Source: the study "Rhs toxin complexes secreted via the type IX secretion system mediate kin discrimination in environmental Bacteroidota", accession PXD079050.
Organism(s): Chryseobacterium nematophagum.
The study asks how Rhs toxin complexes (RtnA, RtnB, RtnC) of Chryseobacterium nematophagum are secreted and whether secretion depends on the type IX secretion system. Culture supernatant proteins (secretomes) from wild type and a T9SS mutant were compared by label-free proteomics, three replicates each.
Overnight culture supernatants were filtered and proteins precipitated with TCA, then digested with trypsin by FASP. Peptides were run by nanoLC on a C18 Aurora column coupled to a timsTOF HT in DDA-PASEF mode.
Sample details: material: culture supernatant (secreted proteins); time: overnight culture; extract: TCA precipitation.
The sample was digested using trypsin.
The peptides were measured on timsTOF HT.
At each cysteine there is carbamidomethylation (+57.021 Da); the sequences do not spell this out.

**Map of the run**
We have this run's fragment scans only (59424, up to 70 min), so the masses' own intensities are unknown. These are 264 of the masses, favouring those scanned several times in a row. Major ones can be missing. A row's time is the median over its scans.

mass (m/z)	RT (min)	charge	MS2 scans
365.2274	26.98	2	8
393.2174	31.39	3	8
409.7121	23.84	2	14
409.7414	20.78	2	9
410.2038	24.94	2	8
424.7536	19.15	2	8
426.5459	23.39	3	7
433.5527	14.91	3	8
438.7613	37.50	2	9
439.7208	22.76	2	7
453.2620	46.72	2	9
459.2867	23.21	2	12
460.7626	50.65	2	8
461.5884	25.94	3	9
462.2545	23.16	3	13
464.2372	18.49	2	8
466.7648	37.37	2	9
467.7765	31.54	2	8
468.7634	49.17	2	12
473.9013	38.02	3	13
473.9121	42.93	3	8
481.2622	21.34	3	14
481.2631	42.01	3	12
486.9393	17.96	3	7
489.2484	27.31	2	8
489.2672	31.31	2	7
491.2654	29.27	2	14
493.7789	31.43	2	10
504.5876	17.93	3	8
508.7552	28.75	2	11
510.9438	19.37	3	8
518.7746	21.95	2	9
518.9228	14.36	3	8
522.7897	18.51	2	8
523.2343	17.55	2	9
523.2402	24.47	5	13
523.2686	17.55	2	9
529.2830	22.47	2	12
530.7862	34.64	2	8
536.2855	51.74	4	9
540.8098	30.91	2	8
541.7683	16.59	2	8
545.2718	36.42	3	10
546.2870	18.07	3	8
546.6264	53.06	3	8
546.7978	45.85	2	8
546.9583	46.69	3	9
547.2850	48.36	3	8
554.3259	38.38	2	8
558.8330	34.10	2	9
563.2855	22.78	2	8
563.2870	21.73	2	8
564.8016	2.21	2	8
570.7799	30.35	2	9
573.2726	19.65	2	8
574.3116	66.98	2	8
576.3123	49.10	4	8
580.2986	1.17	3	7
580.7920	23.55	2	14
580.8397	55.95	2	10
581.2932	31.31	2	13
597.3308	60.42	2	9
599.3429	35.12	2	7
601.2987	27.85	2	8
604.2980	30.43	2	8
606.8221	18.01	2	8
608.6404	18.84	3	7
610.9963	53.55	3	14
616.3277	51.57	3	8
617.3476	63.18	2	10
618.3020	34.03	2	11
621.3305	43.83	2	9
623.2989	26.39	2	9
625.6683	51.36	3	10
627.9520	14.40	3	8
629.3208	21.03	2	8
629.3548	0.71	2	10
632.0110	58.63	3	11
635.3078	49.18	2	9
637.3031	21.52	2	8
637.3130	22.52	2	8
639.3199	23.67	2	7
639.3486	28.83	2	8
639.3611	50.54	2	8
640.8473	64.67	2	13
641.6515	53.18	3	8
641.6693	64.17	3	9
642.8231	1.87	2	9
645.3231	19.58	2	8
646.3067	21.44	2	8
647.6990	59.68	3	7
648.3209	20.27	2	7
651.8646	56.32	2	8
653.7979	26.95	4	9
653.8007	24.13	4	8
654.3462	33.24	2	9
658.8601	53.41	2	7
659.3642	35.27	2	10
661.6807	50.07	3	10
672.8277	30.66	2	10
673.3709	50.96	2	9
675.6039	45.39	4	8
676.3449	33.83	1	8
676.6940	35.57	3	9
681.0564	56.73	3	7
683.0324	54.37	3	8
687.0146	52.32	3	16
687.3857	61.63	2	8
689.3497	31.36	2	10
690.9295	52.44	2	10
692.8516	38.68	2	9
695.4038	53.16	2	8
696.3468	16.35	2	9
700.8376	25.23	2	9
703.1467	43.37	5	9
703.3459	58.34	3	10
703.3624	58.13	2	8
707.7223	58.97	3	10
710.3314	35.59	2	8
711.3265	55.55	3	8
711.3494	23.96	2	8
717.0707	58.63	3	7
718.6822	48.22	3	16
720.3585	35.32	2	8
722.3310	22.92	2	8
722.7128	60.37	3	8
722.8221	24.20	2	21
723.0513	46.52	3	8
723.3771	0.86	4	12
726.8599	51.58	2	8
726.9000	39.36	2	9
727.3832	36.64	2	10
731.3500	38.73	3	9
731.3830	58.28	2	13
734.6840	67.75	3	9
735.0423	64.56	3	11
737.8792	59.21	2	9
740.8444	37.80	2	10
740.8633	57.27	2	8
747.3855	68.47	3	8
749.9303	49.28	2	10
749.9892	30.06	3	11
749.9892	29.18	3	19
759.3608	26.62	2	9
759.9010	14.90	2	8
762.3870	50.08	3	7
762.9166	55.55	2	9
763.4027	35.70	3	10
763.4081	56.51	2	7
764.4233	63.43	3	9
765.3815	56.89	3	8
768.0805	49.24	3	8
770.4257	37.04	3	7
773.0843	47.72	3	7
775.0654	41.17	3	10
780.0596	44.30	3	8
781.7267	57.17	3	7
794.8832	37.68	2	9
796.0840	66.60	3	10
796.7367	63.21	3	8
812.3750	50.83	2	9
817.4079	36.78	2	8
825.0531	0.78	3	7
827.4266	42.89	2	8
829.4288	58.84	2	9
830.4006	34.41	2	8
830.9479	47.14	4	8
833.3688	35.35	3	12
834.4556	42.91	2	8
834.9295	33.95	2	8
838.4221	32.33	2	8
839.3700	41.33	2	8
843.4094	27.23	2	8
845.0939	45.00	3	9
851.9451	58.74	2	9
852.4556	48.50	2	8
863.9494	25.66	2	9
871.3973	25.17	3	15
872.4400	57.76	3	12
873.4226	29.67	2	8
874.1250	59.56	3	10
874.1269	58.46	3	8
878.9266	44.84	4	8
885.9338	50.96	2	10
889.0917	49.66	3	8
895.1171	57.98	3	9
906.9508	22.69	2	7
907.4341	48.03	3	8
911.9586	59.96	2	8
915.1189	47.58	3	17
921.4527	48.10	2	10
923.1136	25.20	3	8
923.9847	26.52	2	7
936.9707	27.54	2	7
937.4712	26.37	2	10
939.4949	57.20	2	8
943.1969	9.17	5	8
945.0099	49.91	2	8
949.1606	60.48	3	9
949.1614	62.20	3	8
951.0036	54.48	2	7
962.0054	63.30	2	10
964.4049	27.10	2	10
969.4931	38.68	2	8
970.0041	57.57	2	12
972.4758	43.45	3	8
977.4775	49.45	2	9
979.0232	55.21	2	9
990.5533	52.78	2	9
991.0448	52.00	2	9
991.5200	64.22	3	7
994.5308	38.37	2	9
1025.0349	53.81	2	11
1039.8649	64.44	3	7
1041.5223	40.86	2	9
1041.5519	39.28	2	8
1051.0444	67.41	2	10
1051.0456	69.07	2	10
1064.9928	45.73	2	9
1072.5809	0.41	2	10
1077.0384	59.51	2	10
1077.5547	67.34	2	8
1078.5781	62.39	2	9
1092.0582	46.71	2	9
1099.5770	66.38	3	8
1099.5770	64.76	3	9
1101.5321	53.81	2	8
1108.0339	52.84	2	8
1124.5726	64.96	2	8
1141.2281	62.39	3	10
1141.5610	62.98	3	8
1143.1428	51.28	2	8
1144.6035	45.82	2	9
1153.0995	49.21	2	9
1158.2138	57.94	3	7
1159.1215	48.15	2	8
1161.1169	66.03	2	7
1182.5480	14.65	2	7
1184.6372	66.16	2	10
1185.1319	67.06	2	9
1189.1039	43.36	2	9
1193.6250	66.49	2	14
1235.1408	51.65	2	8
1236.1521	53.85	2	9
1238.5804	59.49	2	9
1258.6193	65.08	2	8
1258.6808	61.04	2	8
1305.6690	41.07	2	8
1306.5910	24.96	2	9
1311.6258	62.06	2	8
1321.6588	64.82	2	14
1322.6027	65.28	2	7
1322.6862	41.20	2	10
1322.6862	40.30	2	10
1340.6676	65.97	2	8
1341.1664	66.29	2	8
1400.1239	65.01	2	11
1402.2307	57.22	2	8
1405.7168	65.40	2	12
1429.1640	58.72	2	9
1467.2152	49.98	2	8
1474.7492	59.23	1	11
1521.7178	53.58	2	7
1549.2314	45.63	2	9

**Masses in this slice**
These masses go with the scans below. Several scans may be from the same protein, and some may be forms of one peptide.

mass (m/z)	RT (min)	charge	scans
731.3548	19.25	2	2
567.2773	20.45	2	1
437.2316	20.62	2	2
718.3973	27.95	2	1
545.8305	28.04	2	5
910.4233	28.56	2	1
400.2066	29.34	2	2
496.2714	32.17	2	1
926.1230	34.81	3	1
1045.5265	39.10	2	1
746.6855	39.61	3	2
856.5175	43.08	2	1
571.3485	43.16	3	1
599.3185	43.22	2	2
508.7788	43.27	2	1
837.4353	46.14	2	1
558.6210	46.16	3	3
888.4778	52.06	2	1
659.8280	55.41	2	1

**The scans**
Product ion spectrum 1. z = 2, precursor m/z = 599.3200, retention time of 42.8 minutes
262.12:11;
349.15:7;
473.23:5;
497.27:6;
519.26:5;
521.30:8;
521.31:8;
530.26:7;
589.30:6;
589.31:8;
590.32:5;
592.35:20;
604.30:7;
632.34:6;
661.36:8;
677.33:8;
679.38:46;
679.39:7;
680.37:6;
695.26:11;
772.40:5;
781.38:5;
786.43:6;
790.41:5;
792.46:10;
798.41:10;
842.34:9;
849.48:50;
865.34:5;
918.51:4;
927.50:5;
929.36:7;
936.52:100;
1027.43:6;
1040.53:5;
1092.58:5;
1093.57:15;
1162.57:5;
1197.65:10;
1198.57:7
Sequence: NFSGLSAGFGIK
Confidence: very high
Source protein: Penicillin-binding protein (D1632_10505, A0A3M7LD58)
Fragment assignments: 262.12: b2+ | 349.15: b3+ | 519.26: b5+ | 521.30: y5+ | 592.35: y6+ | 661.36: y7-H2O+ | 677.33: b7+ | 679.38: y7+ | 792.46: y8+ | 849.48: y9+ | 918.51: y10-H2O+ | 936.52: y10+

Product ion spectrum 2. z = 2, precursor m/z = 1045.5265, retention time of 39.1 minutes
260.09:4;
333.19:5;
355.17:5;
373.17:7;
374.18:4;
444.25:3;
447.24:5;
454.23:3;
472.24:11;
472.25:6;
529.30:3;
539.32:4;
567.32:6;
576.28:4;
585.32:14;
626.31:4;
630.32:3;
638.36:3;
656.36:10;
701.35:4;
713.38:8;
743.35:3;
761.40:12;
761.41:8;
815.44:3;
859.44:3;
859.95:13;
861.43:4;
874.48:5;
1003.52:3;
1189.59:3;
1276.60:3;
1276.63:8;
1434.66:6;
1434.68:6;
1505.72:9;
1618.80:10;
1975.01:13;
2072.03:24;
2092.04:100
Sequence: DGSIVLAGTSGEELGKENWK
Confidence: very high
Source protein: T9SS C-terminal target domain-containing protein (D1632_15385, A0A3M7L8L5)
Fragment assignments: 260.09: b3+ | 333.19: y2+ | 355.17: b4-H2O+ | 373.17: b4+ | 447.24: y3+ | 454.23: b5-H2O+ | 472.24: b5+ | 567.32: b6-H2O+ | 576.28: y4+ | 585.32: b6+ | 638.36: b7-H2O+ | 656.36: b7+ | 713.38: b8+ | 761.40: y6+ | 859.44: y16++ | 874.48: y7+ | 1003.52: y8+ | 1189.59: y10+ | 1276.63: y11+ | 1434.68: y13+ | 1505.72: y14+ | 1618.80: y15+ | 1975.01: y19+

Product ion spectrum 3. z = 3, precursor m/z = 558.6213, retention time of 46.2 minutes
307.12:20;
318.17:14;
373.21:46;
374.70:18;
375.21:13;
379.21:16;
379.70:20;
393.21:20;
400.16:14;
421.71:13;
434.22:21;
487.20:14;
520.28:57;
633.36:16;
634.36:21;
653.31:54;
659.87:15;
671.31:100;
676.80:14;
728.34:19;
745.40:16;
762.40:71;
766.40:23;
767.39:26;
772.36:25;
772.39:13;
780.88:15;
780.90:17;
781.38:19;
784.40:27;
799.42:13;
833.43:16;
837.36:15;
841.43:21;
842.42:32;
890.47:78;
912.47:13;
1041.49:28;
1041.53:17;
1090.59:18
Sequence: IADHFSIGAELFPEK
Confidence: very high
Source protein: Penicillin-binding protein (D1632_10505, A0A3M7LD58)
Fragment assignments: 373.21: y3+ | 520.28: y4+ | 633.36: y5+ | 653.31: b6-H2O+ | 671.31: b6+ | 762.40: y6+ | 766.40: b7-H2O+ | 780.88: y14++ | 781.38: y14++ iso1 | 784.40: b7+ | 833.43: y7+ | 841.43: b8+ | 890.47: y8+ | 912.47: b9+ | 1041.49: b10+ | 1090.59: y10+

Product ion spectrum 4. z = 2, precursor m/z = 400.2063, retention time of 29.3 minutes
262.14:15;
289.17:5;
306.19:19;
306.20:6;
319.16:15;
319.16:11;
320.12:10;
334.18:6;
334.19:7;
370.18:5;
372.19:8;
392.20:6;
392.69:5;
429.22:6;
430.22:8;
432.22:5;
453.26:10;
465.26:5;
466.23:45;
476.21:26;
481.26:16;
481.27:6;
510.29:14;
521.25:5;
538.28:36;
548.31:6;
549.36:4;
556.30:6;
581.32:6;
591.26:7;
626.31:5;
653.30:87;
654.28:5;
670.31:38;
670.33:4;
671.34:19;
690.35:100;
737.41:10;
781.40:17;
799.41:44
Sequence: VAYFGDK
Confidence: very low
Source protein: Major capsid protein (D1632_15460, A0A3M7L857), if the peptide is right
Fragment assignments: 262.14: y2+ | 319.16: y3+ | 334.18: b3+ | 466.23: y4+ | 538.28: b5+ | 653.30: b6+

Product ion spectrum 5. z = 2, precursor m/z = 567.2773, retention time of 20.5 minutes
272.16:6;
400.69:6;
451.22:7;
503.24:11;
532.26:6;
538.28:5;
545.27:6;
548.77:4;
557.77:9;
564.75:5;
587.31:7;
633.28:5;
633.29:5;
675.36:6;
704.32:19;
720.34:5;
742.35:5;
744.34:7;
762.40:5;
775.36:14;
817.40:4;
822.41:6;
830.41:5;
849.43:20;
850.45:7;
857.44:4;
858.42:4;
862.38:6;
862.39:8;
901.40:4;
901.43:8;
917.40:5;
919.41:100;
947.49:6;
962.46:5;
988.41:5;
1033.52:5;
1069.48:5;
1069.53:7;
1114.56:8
Sequence: TIGSAAEEEAR
Confidence: very high
Source protein: a variant or close relative of T9SS C-terminal target domain-containing protein (D1632_15385, A0A3M7L8L5)
Fragment assignments: 272.16: b3+ | 633.29: y5+ | 704.32: y6+ | 775.36: y7+ | 862.39: y8+ | 901.40: y9-H2O+ | 919.41: y9+

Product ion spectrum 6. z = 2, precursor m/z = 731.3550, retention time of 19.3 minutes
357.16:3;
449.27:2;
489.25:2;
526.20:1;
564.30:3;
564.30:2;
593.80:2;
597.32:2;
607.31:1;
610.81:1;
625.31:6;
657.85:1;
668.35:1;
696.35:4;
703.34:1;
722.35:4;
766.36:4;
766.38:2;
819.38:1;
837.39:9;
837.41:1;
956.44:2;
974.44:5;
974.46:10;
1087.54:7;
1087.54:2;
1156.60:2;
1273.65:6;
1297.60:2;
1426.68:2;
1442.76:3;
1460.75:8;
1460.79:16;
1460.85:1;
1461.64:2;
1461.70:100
Sequence: GMSVLHASDDKSSK
Confidence: very high
Source protein: T9SS C-terminal target domain-containing protein (D1632_15385, A0A3M7L8L5)
Fragment assignments: 357.16: b4-H2O+ | 449.27: y4+ | 564.30: y5+ | 593.80: y11++ | 597.32: a6+ | 607.31: b6-H2O+ | 625.31: b6+ | 696.35: b7+ | 722.35: p-H2O++ | 766.36: y7+ | 819.38: y8-H2O+ | 837.39: y8+ | 956.44: y9-H2O+ | 974.46: y9+ | 1087.54: y10+ | 1273.65: y12+ | 1297.60: b13-H2O+ | 1461.70: p+

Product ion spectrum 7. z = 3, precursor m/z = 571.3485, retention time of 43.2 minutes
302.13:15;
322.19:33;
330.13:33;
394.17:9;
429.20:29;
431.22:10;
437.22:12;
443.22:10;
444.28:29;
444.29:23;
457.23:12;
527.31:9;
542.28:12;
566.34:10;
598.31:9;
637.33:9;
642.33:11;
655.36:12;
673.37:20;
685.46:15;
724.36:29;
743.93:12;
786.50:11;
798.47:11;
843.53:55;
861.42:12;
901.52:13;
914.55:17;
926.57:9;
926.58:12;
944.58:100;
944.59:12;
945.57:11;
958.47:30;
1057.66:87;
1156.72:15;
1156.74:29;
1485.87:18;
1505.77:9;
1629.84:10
Sequence: LIDDVVITGTIKPISK
Confidence: very high
Source protein: TonB-dependent receptor (D1632_15065, A0A3M7L7Z6)
Fragment assignments: 330.13: int(DDV) | 429.20: int(DDVV) | 443.22: int(IDDV) | 444.28: y4+ | 457.23: b4+ | 655.36: b6+ | 685.46: y6+ | 786.50: y7+ | 843.53: y8+ | 926.57: y9-H2O+ | 944.58: y9+ | 1057.66: y10+ | 1156.74: y11+ | 1485.87: y14+

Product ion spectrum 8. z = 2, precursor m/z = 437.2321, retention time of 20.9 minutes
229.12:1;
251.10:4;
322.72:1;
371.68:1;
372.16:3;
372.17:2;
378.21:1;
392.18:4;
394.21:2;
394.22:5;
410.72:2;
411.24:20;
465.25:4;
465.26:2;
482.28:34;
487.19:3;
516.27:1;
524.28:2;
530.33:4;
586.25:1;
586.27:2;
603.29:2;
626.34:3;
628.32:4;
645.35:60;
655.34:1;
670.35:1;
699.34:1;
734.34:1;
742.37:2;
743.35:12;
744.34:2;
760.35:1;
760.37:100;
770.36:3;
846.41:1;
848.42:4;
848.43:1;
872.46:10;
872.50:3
Sequence: IDYAHVR
Confidence: very high
Source protein: Penicillin-binding protein (D1632_10505, A0A3M7LD58)
Fragment assignments: 229.12: b2+ | 372.16: int(YAH) | 372.17: y6-NH3++ | 392.18: b3+ | 394.22: y3-NH3+ | 411.24: y3+ | 465.25: y4-NH3+ | 482.28: y4+ | 487.19: int(DYAH) | 628.32: y5-NH3+ | 645.35: y5+ | 699.34: b6+ | 742.37: y6-H2O+ | 743.35: y6-NH3+ | 760.37: y6+

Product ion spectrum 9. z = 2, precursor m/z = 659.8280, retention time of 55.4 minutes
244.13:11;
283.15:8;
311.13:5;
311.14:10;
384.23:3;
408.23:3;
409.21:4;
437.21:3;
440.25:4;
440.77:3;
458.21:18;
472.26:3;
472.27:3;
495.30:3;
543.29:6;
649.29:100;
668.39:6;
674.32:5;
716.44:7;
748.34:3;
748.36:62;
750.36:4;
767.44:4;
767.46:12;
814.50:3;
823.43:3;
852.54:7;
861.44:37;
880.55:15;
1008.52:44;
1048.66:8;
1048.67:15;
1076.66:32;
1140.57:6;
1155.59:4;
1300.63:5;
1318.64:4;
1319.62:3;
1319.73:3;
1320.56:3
Sequence: none found

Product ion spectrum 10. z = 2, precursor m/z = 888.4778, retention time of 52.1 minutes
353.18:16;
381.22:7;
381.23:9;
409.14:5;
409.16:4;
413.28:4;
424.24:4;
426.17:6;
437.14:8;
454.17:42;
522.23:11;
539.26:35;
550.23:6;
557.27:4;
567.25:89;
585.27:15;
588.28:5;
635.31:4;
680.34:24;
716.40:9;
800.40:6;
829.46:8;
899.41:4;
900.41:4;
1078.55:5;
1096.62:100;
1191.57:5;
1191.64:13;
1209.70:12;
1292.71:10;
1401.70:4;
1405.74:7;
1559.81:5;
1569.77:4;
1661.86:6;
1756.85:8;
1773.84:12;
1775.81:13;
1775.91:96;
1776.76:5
Sequence: (pyro)-QNNNLIPGIATLYPHK
Confidence: high
Source protein: T9SS C-terminal target domain-containing protein (D1632_04235, A0A3M7LEM2)
Fragment assignments: 381.23: y3+ | 437.14: b4-NH3+ | 454.17: b4+ | 539.26: a5+ | 550.23: b5-NH3+ | 567.25: b5+ | 680.34: b6+ | 829.46: y7+ | 1096.62: y10+ | 1209.70: y11+

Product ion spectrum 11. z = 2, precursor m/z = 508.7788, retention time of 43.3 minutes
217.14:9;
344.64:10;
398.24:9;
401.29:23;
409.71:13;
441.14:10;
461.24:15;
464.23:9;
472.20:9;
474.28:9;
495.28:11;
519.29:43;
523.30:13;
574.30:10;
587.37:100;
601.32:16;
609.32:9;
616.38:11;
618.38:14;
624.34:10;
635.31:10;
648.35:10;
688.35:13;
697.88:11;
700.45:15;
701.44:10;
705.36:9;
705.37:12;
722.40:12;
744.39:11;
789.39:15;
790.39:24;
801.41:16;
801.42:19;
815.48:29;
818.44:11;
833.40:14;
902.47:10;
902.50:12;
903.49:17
Sequence: GGSDIWLIR
Confidence: moderate
Competing matches: GGSDIWLLR [very low]
The I/L forms fit the peaks equally well.
Source protein: T9SS C-terminal target domain-containing protein (D1632_15385, A0A3M7L8L5)
Fragment assignments under the best match: 401.29: y3+ | 587.37: y4+ | 700.45: y5+ | 815.48: y6+ | 902.50: y7+

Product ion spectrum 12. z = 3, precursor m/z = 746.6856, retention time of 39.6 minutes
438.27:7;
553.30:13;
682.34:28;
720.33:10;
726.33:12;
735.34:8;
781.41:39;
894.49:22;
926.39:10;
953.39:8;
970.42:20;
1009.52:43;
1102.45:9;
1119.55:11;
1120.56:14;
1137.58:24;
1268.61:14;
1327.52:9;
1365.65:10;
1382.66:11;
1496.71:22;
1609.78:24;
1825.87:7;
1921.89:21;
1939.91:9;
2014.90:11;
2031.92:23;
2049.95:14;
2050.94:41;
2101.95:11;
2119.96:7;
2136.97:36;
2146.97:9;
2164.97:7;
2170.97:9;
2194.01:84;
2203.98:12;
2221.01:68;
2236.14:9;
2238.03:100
Sequence: no peptide assigned

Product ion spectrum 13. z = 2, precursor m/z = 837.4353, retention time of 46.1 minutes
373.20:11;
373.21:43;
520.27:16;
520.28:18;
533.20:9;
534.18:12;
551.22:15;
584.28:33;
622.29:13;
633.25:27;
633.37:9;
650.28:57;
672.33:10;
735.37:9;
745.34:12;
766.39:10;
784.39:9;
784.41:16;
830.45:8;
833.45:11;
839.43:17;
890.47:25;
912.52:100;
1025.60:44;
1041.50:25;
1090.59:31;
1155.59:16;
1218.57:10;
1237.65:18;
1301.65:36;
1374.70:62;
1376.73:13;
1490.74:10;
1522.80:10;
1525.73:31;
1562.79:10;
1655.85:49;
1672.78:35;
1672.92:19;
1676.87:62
Same neutral mass as scan 3, at another charge and at about the same time. Recurring here: scan 3's b7+, b10+, y3+, y4+, y5+, y7+, y8+ and y10+.
Sequence: IADHFSIGAELFPEK
Confidence: very high
Source protein: Penicillin-binding protein (D1632_10505, A0A3M7LD58)
Fragment assignments: 373.21: y3+ | 520.28: y4+ | 584.28: b5+ | 633.37: y5+ | 766.39: b7-H2O+ | 784.39: b7+ | 833.45: y7+ | 890.47: y8+ | 1041.50: b10+ | 1090.59: y10+ | 1237.65: y11+ | 1301.65: b12+ | 1374.70: y12+

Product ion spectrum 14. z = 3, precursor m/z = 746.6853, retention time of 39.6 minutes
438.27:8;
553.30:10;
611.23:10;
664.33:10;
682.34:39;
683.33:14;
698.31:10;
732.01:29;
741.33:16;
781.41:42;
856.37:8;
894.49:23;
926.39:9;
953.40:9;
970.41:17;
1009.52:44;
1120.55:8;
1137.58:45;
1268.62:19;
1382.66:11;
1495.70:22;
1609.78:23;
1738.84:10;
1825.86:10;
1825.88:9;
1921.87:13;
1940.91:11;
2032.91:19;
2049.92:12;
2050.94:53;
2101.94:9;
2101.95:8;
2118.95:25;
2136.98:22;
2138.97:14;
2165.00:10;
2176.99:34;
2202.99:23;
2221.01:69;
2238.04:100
Sequence: T(-h2o)SQNSELNNMQDLVEDYKK
Confidence: very low
Competing matches: TS(-h2o)QNSELNNMQDLVEDYKK [very low]; TSQNS(-h2o)ELNNMQDLVEDYKK [very low]
Too few site-determining ions to place the modification firmly.
Source protein: Keratin, type II cytoskeletal 2 epidermal (KRT2, P35908, Homo sapiens) (or a close relative), a common contaminant
Fragment assignments under the best match: 438.27: y3+ | 553.30: y4+ | 611.23: b6-H2O+ | 664.33: y5-H2O+ | 682.34: y5+ | 683.33: y11-NH3++ | 781.41: y6+ | 856.37: b8+ | 894.49: y7+ | 953.40: b9-NH3+ | 970.41: b9+ | 1009.52: y8+ | 1120.55: y9-NH3+ | 1137.58: y9+ | 1268.62: y10+ | 1382.66: y11+ | 1609.78: y13+ | 1738.84: y14+ | 1825.86: y15+ | 1921.87: y16-H2O+ | 2049.92: y17-H2O+ | 2050.94: y17-NH3+ | 2136.98: y18-H2O+ | 2238.04: p+

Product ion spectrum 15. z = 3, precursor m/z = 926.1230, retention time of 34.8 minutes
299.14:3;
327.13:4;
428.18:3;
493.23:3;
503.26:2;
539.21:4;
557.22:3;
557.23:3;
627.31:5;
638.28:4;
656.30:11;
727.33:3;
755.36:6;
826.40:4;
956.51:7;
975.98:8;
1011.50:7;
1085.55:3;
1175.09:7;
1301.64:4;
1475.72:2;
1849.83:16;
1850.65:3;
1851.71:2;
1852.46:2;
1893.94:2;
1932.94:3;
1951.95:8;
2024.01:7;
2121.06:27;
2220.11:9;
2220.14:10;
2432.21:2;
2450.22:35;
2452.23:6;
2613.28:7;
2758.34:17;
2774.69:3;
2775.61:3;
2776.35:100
Sequence: YYTEVVAGDNHLITDEPIDKGGQNK
Confidence: very high
Source protein: OsmC family peroxiredoxin (D1632_15315, A0A3M7LA79)
Fragment assignments: 299.14: a2+ | 327.13: b2+ | 428.18: b3+ | 493.23: int(YTEV) | 503.26: y5+ | 539.21: b4-H2O+ | 557.23: b4+ | 638.28: b5-H2O+ | 656.30: b5+ | 755.36: b6+ | 826.40: b7+ | 956.51: y9+ | 975.98: y18++ | 1011.50: y19++ | 1085.55: y10+ | 1175.09: y22++ | 1301.64: y12+ | 1475.72: b13+ | 1893.94: y17+ | 1932.94: y18-H2O+ | 2121.06: y20+ | 2220.11: y21+ | 2432.21: y23-H2O+ | 2450.22: y23+ | 2613.28: y24+ | 2776.35: p+

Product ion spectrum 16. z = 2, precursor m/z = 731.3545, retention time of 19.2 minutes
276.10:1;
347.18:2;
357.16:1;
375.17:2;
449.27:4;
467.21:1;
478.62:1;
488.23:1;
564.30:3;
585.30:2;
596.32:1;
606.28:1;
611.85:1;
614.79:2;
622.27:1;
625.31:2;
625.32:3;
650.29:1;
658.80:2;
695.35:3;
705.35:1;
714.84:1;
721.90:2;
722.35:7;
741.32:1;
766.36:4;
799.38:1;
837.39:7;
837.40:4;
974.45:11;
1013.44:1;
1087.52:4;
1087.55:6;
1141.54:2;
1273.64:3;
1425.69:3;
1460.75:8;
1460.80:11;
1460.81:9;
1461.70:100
The same precursor as scan 6 and at about the same time. Shared peaks include that scan's b6+, y4+, y5+, y7+, y8+, y9+, y10+ and y12+.
Sequence: GMSVLHASDDKSSK
Confidence: very high
Source protein: T9SS C-terminal target domain-containing protein (D1632_15385, A0A3M7L8L5)
Fragment assignments: 276.10: b3+ | 347.18: a4+ | 357.16: b4-H2O+ | 375.17: b4+ | 449.27: y4+ | 564.30: y5+ | 585.30: y11-NH3++ | 606.28: b12-NH3++ | 614.79: b12++ | 625.31: b6+ | 722.35: p-H2O++ | 766.36: y7+ | 837.40: y8+ | 974.45: y9+ | 1013.44: b10+ | 1087.55: y10+ | 1141.54: b11+ | 1273.64: y12+ | 1461.70: p+

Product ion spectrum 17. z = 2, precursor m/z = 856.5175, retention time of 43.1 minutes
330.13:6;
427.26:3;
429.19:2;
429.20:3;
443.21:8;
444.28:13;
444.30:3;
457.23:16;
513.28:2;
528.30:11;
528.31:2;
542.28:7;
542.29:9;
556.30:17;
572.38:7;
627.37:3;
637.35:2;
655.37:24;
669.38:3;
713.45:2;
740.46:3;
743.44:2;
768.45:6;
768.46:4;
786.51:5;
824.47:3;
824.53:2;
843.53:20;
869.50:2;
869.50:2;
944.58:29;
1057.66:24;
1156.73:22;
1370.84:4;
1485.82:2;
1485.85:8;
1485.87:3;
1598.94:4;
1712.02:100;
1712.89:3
Same neutral mass as scan 7, at another charge and at about the same time. The peaks in common include that scan's b6+, y4+, y7+, y8+, y9+, y10+, y11+ and y14+.
Sequence: LIDDVVITGTIKPISK
Confidence: very high
Source protein: TonB-dependent receptor (D1632_15065, A0A3M7L7Z6)
Fragment assignments: 330.13: int(DDV) | 427.26: y4-NH3+ | 429.20: int(DDVV) | 443.21: int(IDDV) | 444.28: y4+ | 457.23: b4+ | 528.30: a5+ | 556.30: b5+ | 572.38: y5+ | 627.37: a6+ | 637.35: b6-H2O+ | 655.37: b6+ | 740.46: a7+ | 743.44: y14++ | 768.45: b7+ | 786.51: y7+ | 843.53: y8+ | 869.50: b8+ | 944.58: y9+ | 1057.66: y10+ | 1156.73: y11+ | 1370.84: y13+ | 1485.85: y14+ | 1598.94: y15+ | 1712.02: p+

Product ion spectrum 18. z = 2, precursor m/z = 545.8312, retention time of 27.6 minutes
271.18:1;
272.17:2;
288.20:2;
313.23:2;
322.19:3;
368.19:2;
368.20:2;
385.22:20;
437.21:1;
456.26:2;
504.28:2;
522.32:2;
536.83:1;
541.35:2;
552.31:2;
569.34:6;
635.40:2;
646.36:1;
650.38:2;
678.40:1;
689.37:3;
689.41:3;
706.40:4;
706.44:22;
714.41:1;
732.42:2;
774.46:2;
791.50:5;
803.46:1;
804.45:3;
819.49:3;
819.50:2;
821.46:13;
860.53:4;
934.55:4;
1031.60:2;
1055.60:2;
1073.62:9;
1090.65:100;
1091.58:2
Sequence: not identified

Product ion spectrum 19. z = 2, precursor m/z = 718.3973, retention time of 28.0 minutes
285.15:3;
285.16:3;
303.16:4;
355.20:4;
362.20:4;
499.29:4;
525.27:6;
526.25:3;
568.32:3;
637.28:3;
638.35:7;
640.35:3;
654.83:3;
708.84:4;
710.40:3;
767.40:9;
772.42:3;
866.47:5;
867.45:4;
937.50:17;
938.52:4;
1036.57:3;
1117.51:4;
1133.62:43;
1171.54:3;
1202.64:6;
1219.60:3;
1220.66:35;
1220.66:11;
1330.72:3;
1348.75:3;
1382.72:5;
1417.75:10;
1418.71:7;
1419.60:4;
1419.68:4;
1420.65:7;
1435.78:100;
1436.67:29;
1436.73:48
Sequence: SKSPVAVEIYSQK
Confidence: very high
Source protein: TonB-dependent receptor (D1632_15065, A0A3M7L7Z6)
Fragment assignments: 285.15: b3-H2O+ | 303.16: b3+ | 355.20: int(SPVA) | 362.20: y3+ | 499.29: b5+ | 525.27: y4+ | 638.35: y5+ | 767.40: y6+ | 866.47: y7+ | 937.50: y8+ | 1036.57: y9+ | 1133.62: y10+ | 1202.64: y11-H2O+ | 1220.66: y11+ | 1330.72: y12-H2O+ | 1348.75: y12+ | 1435.78: p+

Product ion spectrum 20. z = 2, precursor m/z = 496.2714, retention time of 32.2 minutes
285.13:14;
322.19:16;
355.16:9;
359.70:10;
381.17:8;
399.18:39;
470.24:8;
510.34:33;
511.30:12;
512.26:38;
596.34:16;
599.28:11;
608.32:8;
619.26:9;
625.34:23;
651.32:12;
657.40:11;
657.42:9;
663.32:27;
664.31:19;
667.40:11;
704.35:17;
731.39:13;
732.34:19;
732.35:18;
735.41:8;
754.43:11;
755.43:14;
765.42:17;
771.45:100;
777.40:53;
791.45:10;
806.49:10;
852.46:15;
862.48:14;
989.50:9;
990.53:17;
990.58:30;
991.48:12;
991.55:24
Sequence: GYNFHLIK
Confidence: very high
Source protein: T9SS C-terminal target domain-containing protein (D1632_15385, A0A3M7L8L5)
Fragment assignments: 399.18: int(NFH) | 510.34: y4+ | 511.30: int(FHLI) | 512.26: int(NFHL) | 619.26: b5+ | 657.40: y5+ | 704.35: a6+ | 732.34: b6+ | 754.43: y6-NH3+ | 771.45: y6+

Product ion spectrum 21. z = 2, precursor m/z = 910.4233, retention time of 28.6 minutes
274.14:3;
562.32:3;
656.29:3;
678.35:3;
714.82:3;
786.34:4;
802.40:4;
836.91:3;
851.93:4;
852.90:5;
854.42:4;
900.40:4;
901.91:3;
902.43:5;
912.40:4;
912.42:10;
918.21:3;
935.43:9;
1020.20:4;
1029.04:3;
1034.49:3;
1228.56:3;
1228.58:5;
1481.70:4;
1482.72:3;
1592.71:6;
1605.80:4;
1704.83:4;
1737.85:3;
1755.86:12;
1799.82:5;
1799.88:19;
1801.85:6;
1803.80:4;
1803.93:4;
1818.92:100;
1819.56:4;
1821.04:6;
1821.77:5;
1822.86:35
Sequence: DISFEGHVDEEQMKR
Confidence: high
Source protein: OsmC family peroxiredoxin (D1632_15315, A0A3M7LA79)
Fragment assignments: 562.32: y4+ | 786.34: b7+ | 802.40: y6-H2O+ | 852.90: y14++ | 901.91: p-NH3++ | 935.43: y7+ | 1034.49: y8+ | 1228.58: y10+ | 1704.83: y14+

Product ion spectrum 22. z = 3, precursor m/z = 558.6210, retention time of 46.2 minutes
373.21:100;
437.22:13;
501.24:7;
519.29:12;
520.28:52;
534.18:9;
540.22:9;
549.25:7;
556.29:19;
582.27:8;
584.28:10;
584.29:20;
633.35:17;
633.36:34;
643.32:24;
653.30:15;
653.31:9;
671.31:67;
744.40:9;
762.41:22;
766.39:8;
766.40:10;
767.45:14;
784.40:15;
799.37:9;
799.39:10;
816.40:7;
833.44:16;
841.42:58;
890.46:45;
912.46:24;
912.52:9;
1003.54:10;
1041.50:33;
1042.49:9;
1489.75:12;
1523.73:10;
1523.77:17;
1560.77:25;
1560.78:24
Same precursor as scan 3 and at about the same time. Shared peaks include that scan's b9+, b10+, y3+, y4+, y5+, y6+, y7+ and y8+.
Sequence: IADHFSIGAELFPEK
Confidence: very high
Source protein: Penicillin-binding protein (D1632_10505, A0A3M7LD58)
Fragment assignments: 373.21: y3+ | 437.22: b4+ | 520.28: y4+ | 556.29: a5+ | 584.28: b5+ | 633.36: y5+ | 643.32: a6+ | 653.30: b6-H2O+ | 671.31: b6+ | 744.40: y6-H2O+ | 762.41: y6+ | 766.39: b7-H2O+ | 784.40: b7+ | 833.44: y7+ | 841.42: b8+ | 890.46: y8+ | 912.46: b9+ | 1003.54: y9+ | 1041.50: b10+ | 1560.77: y14+

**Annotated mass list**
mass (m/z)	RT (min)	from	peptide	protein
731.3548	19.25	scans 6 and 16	GMSVLHASDDKSSK	T9SS C-terminal target domain-containing protein (A0A3M7L8L5)
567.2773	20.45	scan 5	TIGSAAEEEAR	a variant or close relative of T9SS C-terminal target domain-containing protein (A0A3M7L8L5)
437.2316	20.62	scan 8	IDYAHVR	Penicillin-binding protein (A0A3M7LD58)
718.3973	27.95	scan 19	SKSPVAVEIYSQK	TonB-dependent receptor (A0A3M7L7Z6)
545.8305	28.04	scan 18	unlabelled	-
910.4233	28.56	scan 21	DISFEGHVDEEQMKR	OsmC family peroxiredoxin (A0A3M7LA79)
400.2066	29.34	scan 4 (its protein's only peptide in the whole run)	VAYFGDK (only a guess)	Major capsid protein (A0A3M7L857), if the peptide is right (rests on one peptide)
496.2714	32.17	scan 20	GYNFHLIK	T9SS C-terminal target domain-containing protein (A0A3M7L8L5)
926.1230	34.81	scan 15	YYTEVVAGDNHLITDEPIDKGGQNK	OsmC family peroxiredoxin (A0A3M7LA79)
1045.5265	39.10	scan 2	DGSIVLAGTSGEELGKENWK	T9SS C-terminal target domain-containing protein (A0A3M7L8L5)
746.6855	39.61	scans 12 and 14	T(-h2o)SQNSELNNMQDLVEDYKK (site uncertain)	KRT2 of Homo sapiens (or a close relative), a contaminant
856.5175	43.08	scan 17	LIDDVVITGTIKPISK	TonB-dependent receptor (A0A3M7L7Z6)
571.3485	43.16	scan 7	LIDDVVITGTIKPISK	TonB-dependent receptor (A0A3M7L7Z6)
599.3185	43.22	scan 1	NFSGLSAGFGIK	Penicillin-binding protein (A0A3M7LD58)
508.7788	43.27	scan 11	GGSDIWLIR (I or L uncertain)	T9SS C-terminal target domain-containing protein (A0A3M7L8L5)
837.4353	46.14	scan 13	IADHFSIGAELFPEK	Penicillin-binding protein (A0A3M7LD58)
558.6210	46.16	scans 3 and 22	IADHFSIGAELFPEK	Penicillin-binding protein (A0A3M7LD58)
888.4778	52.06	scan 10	(pyro)-QNNNLIPGIATLYPHK	T9SS C-terminal target domain-containing protein (A0A3M7LEM2)
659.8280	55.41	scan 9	unlabelled	-

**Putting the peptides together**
- Scans 1, 3, 8, 13 and 22: 3 peptides of Penicillin-binding protein (D1632_10505, A0A3M7LD58). These scans cover residues 248-262, 285-296 and 302-308 of its 330 residues.
- Scans 2, 5, 6, 11, 16 and 20: 5 peptides of T9SS C-terminal target domain-containing protein (D1632_15385, A0A3M7L8L5) or of its close relatives.
- Scans 7, 17 and 19: 2 peptides of TonB-dependent receptor (D1632_15065, A0A3M7L7Z6). These scans cover residues 46-74 of its 690 residues.
- Scans 15 and 21: 2 peptides of OsmC family peroxiredoxin (D1632_15315, A0A3M7LA79). These scans cover residues 14-38 and 92-106 of its 131 residues.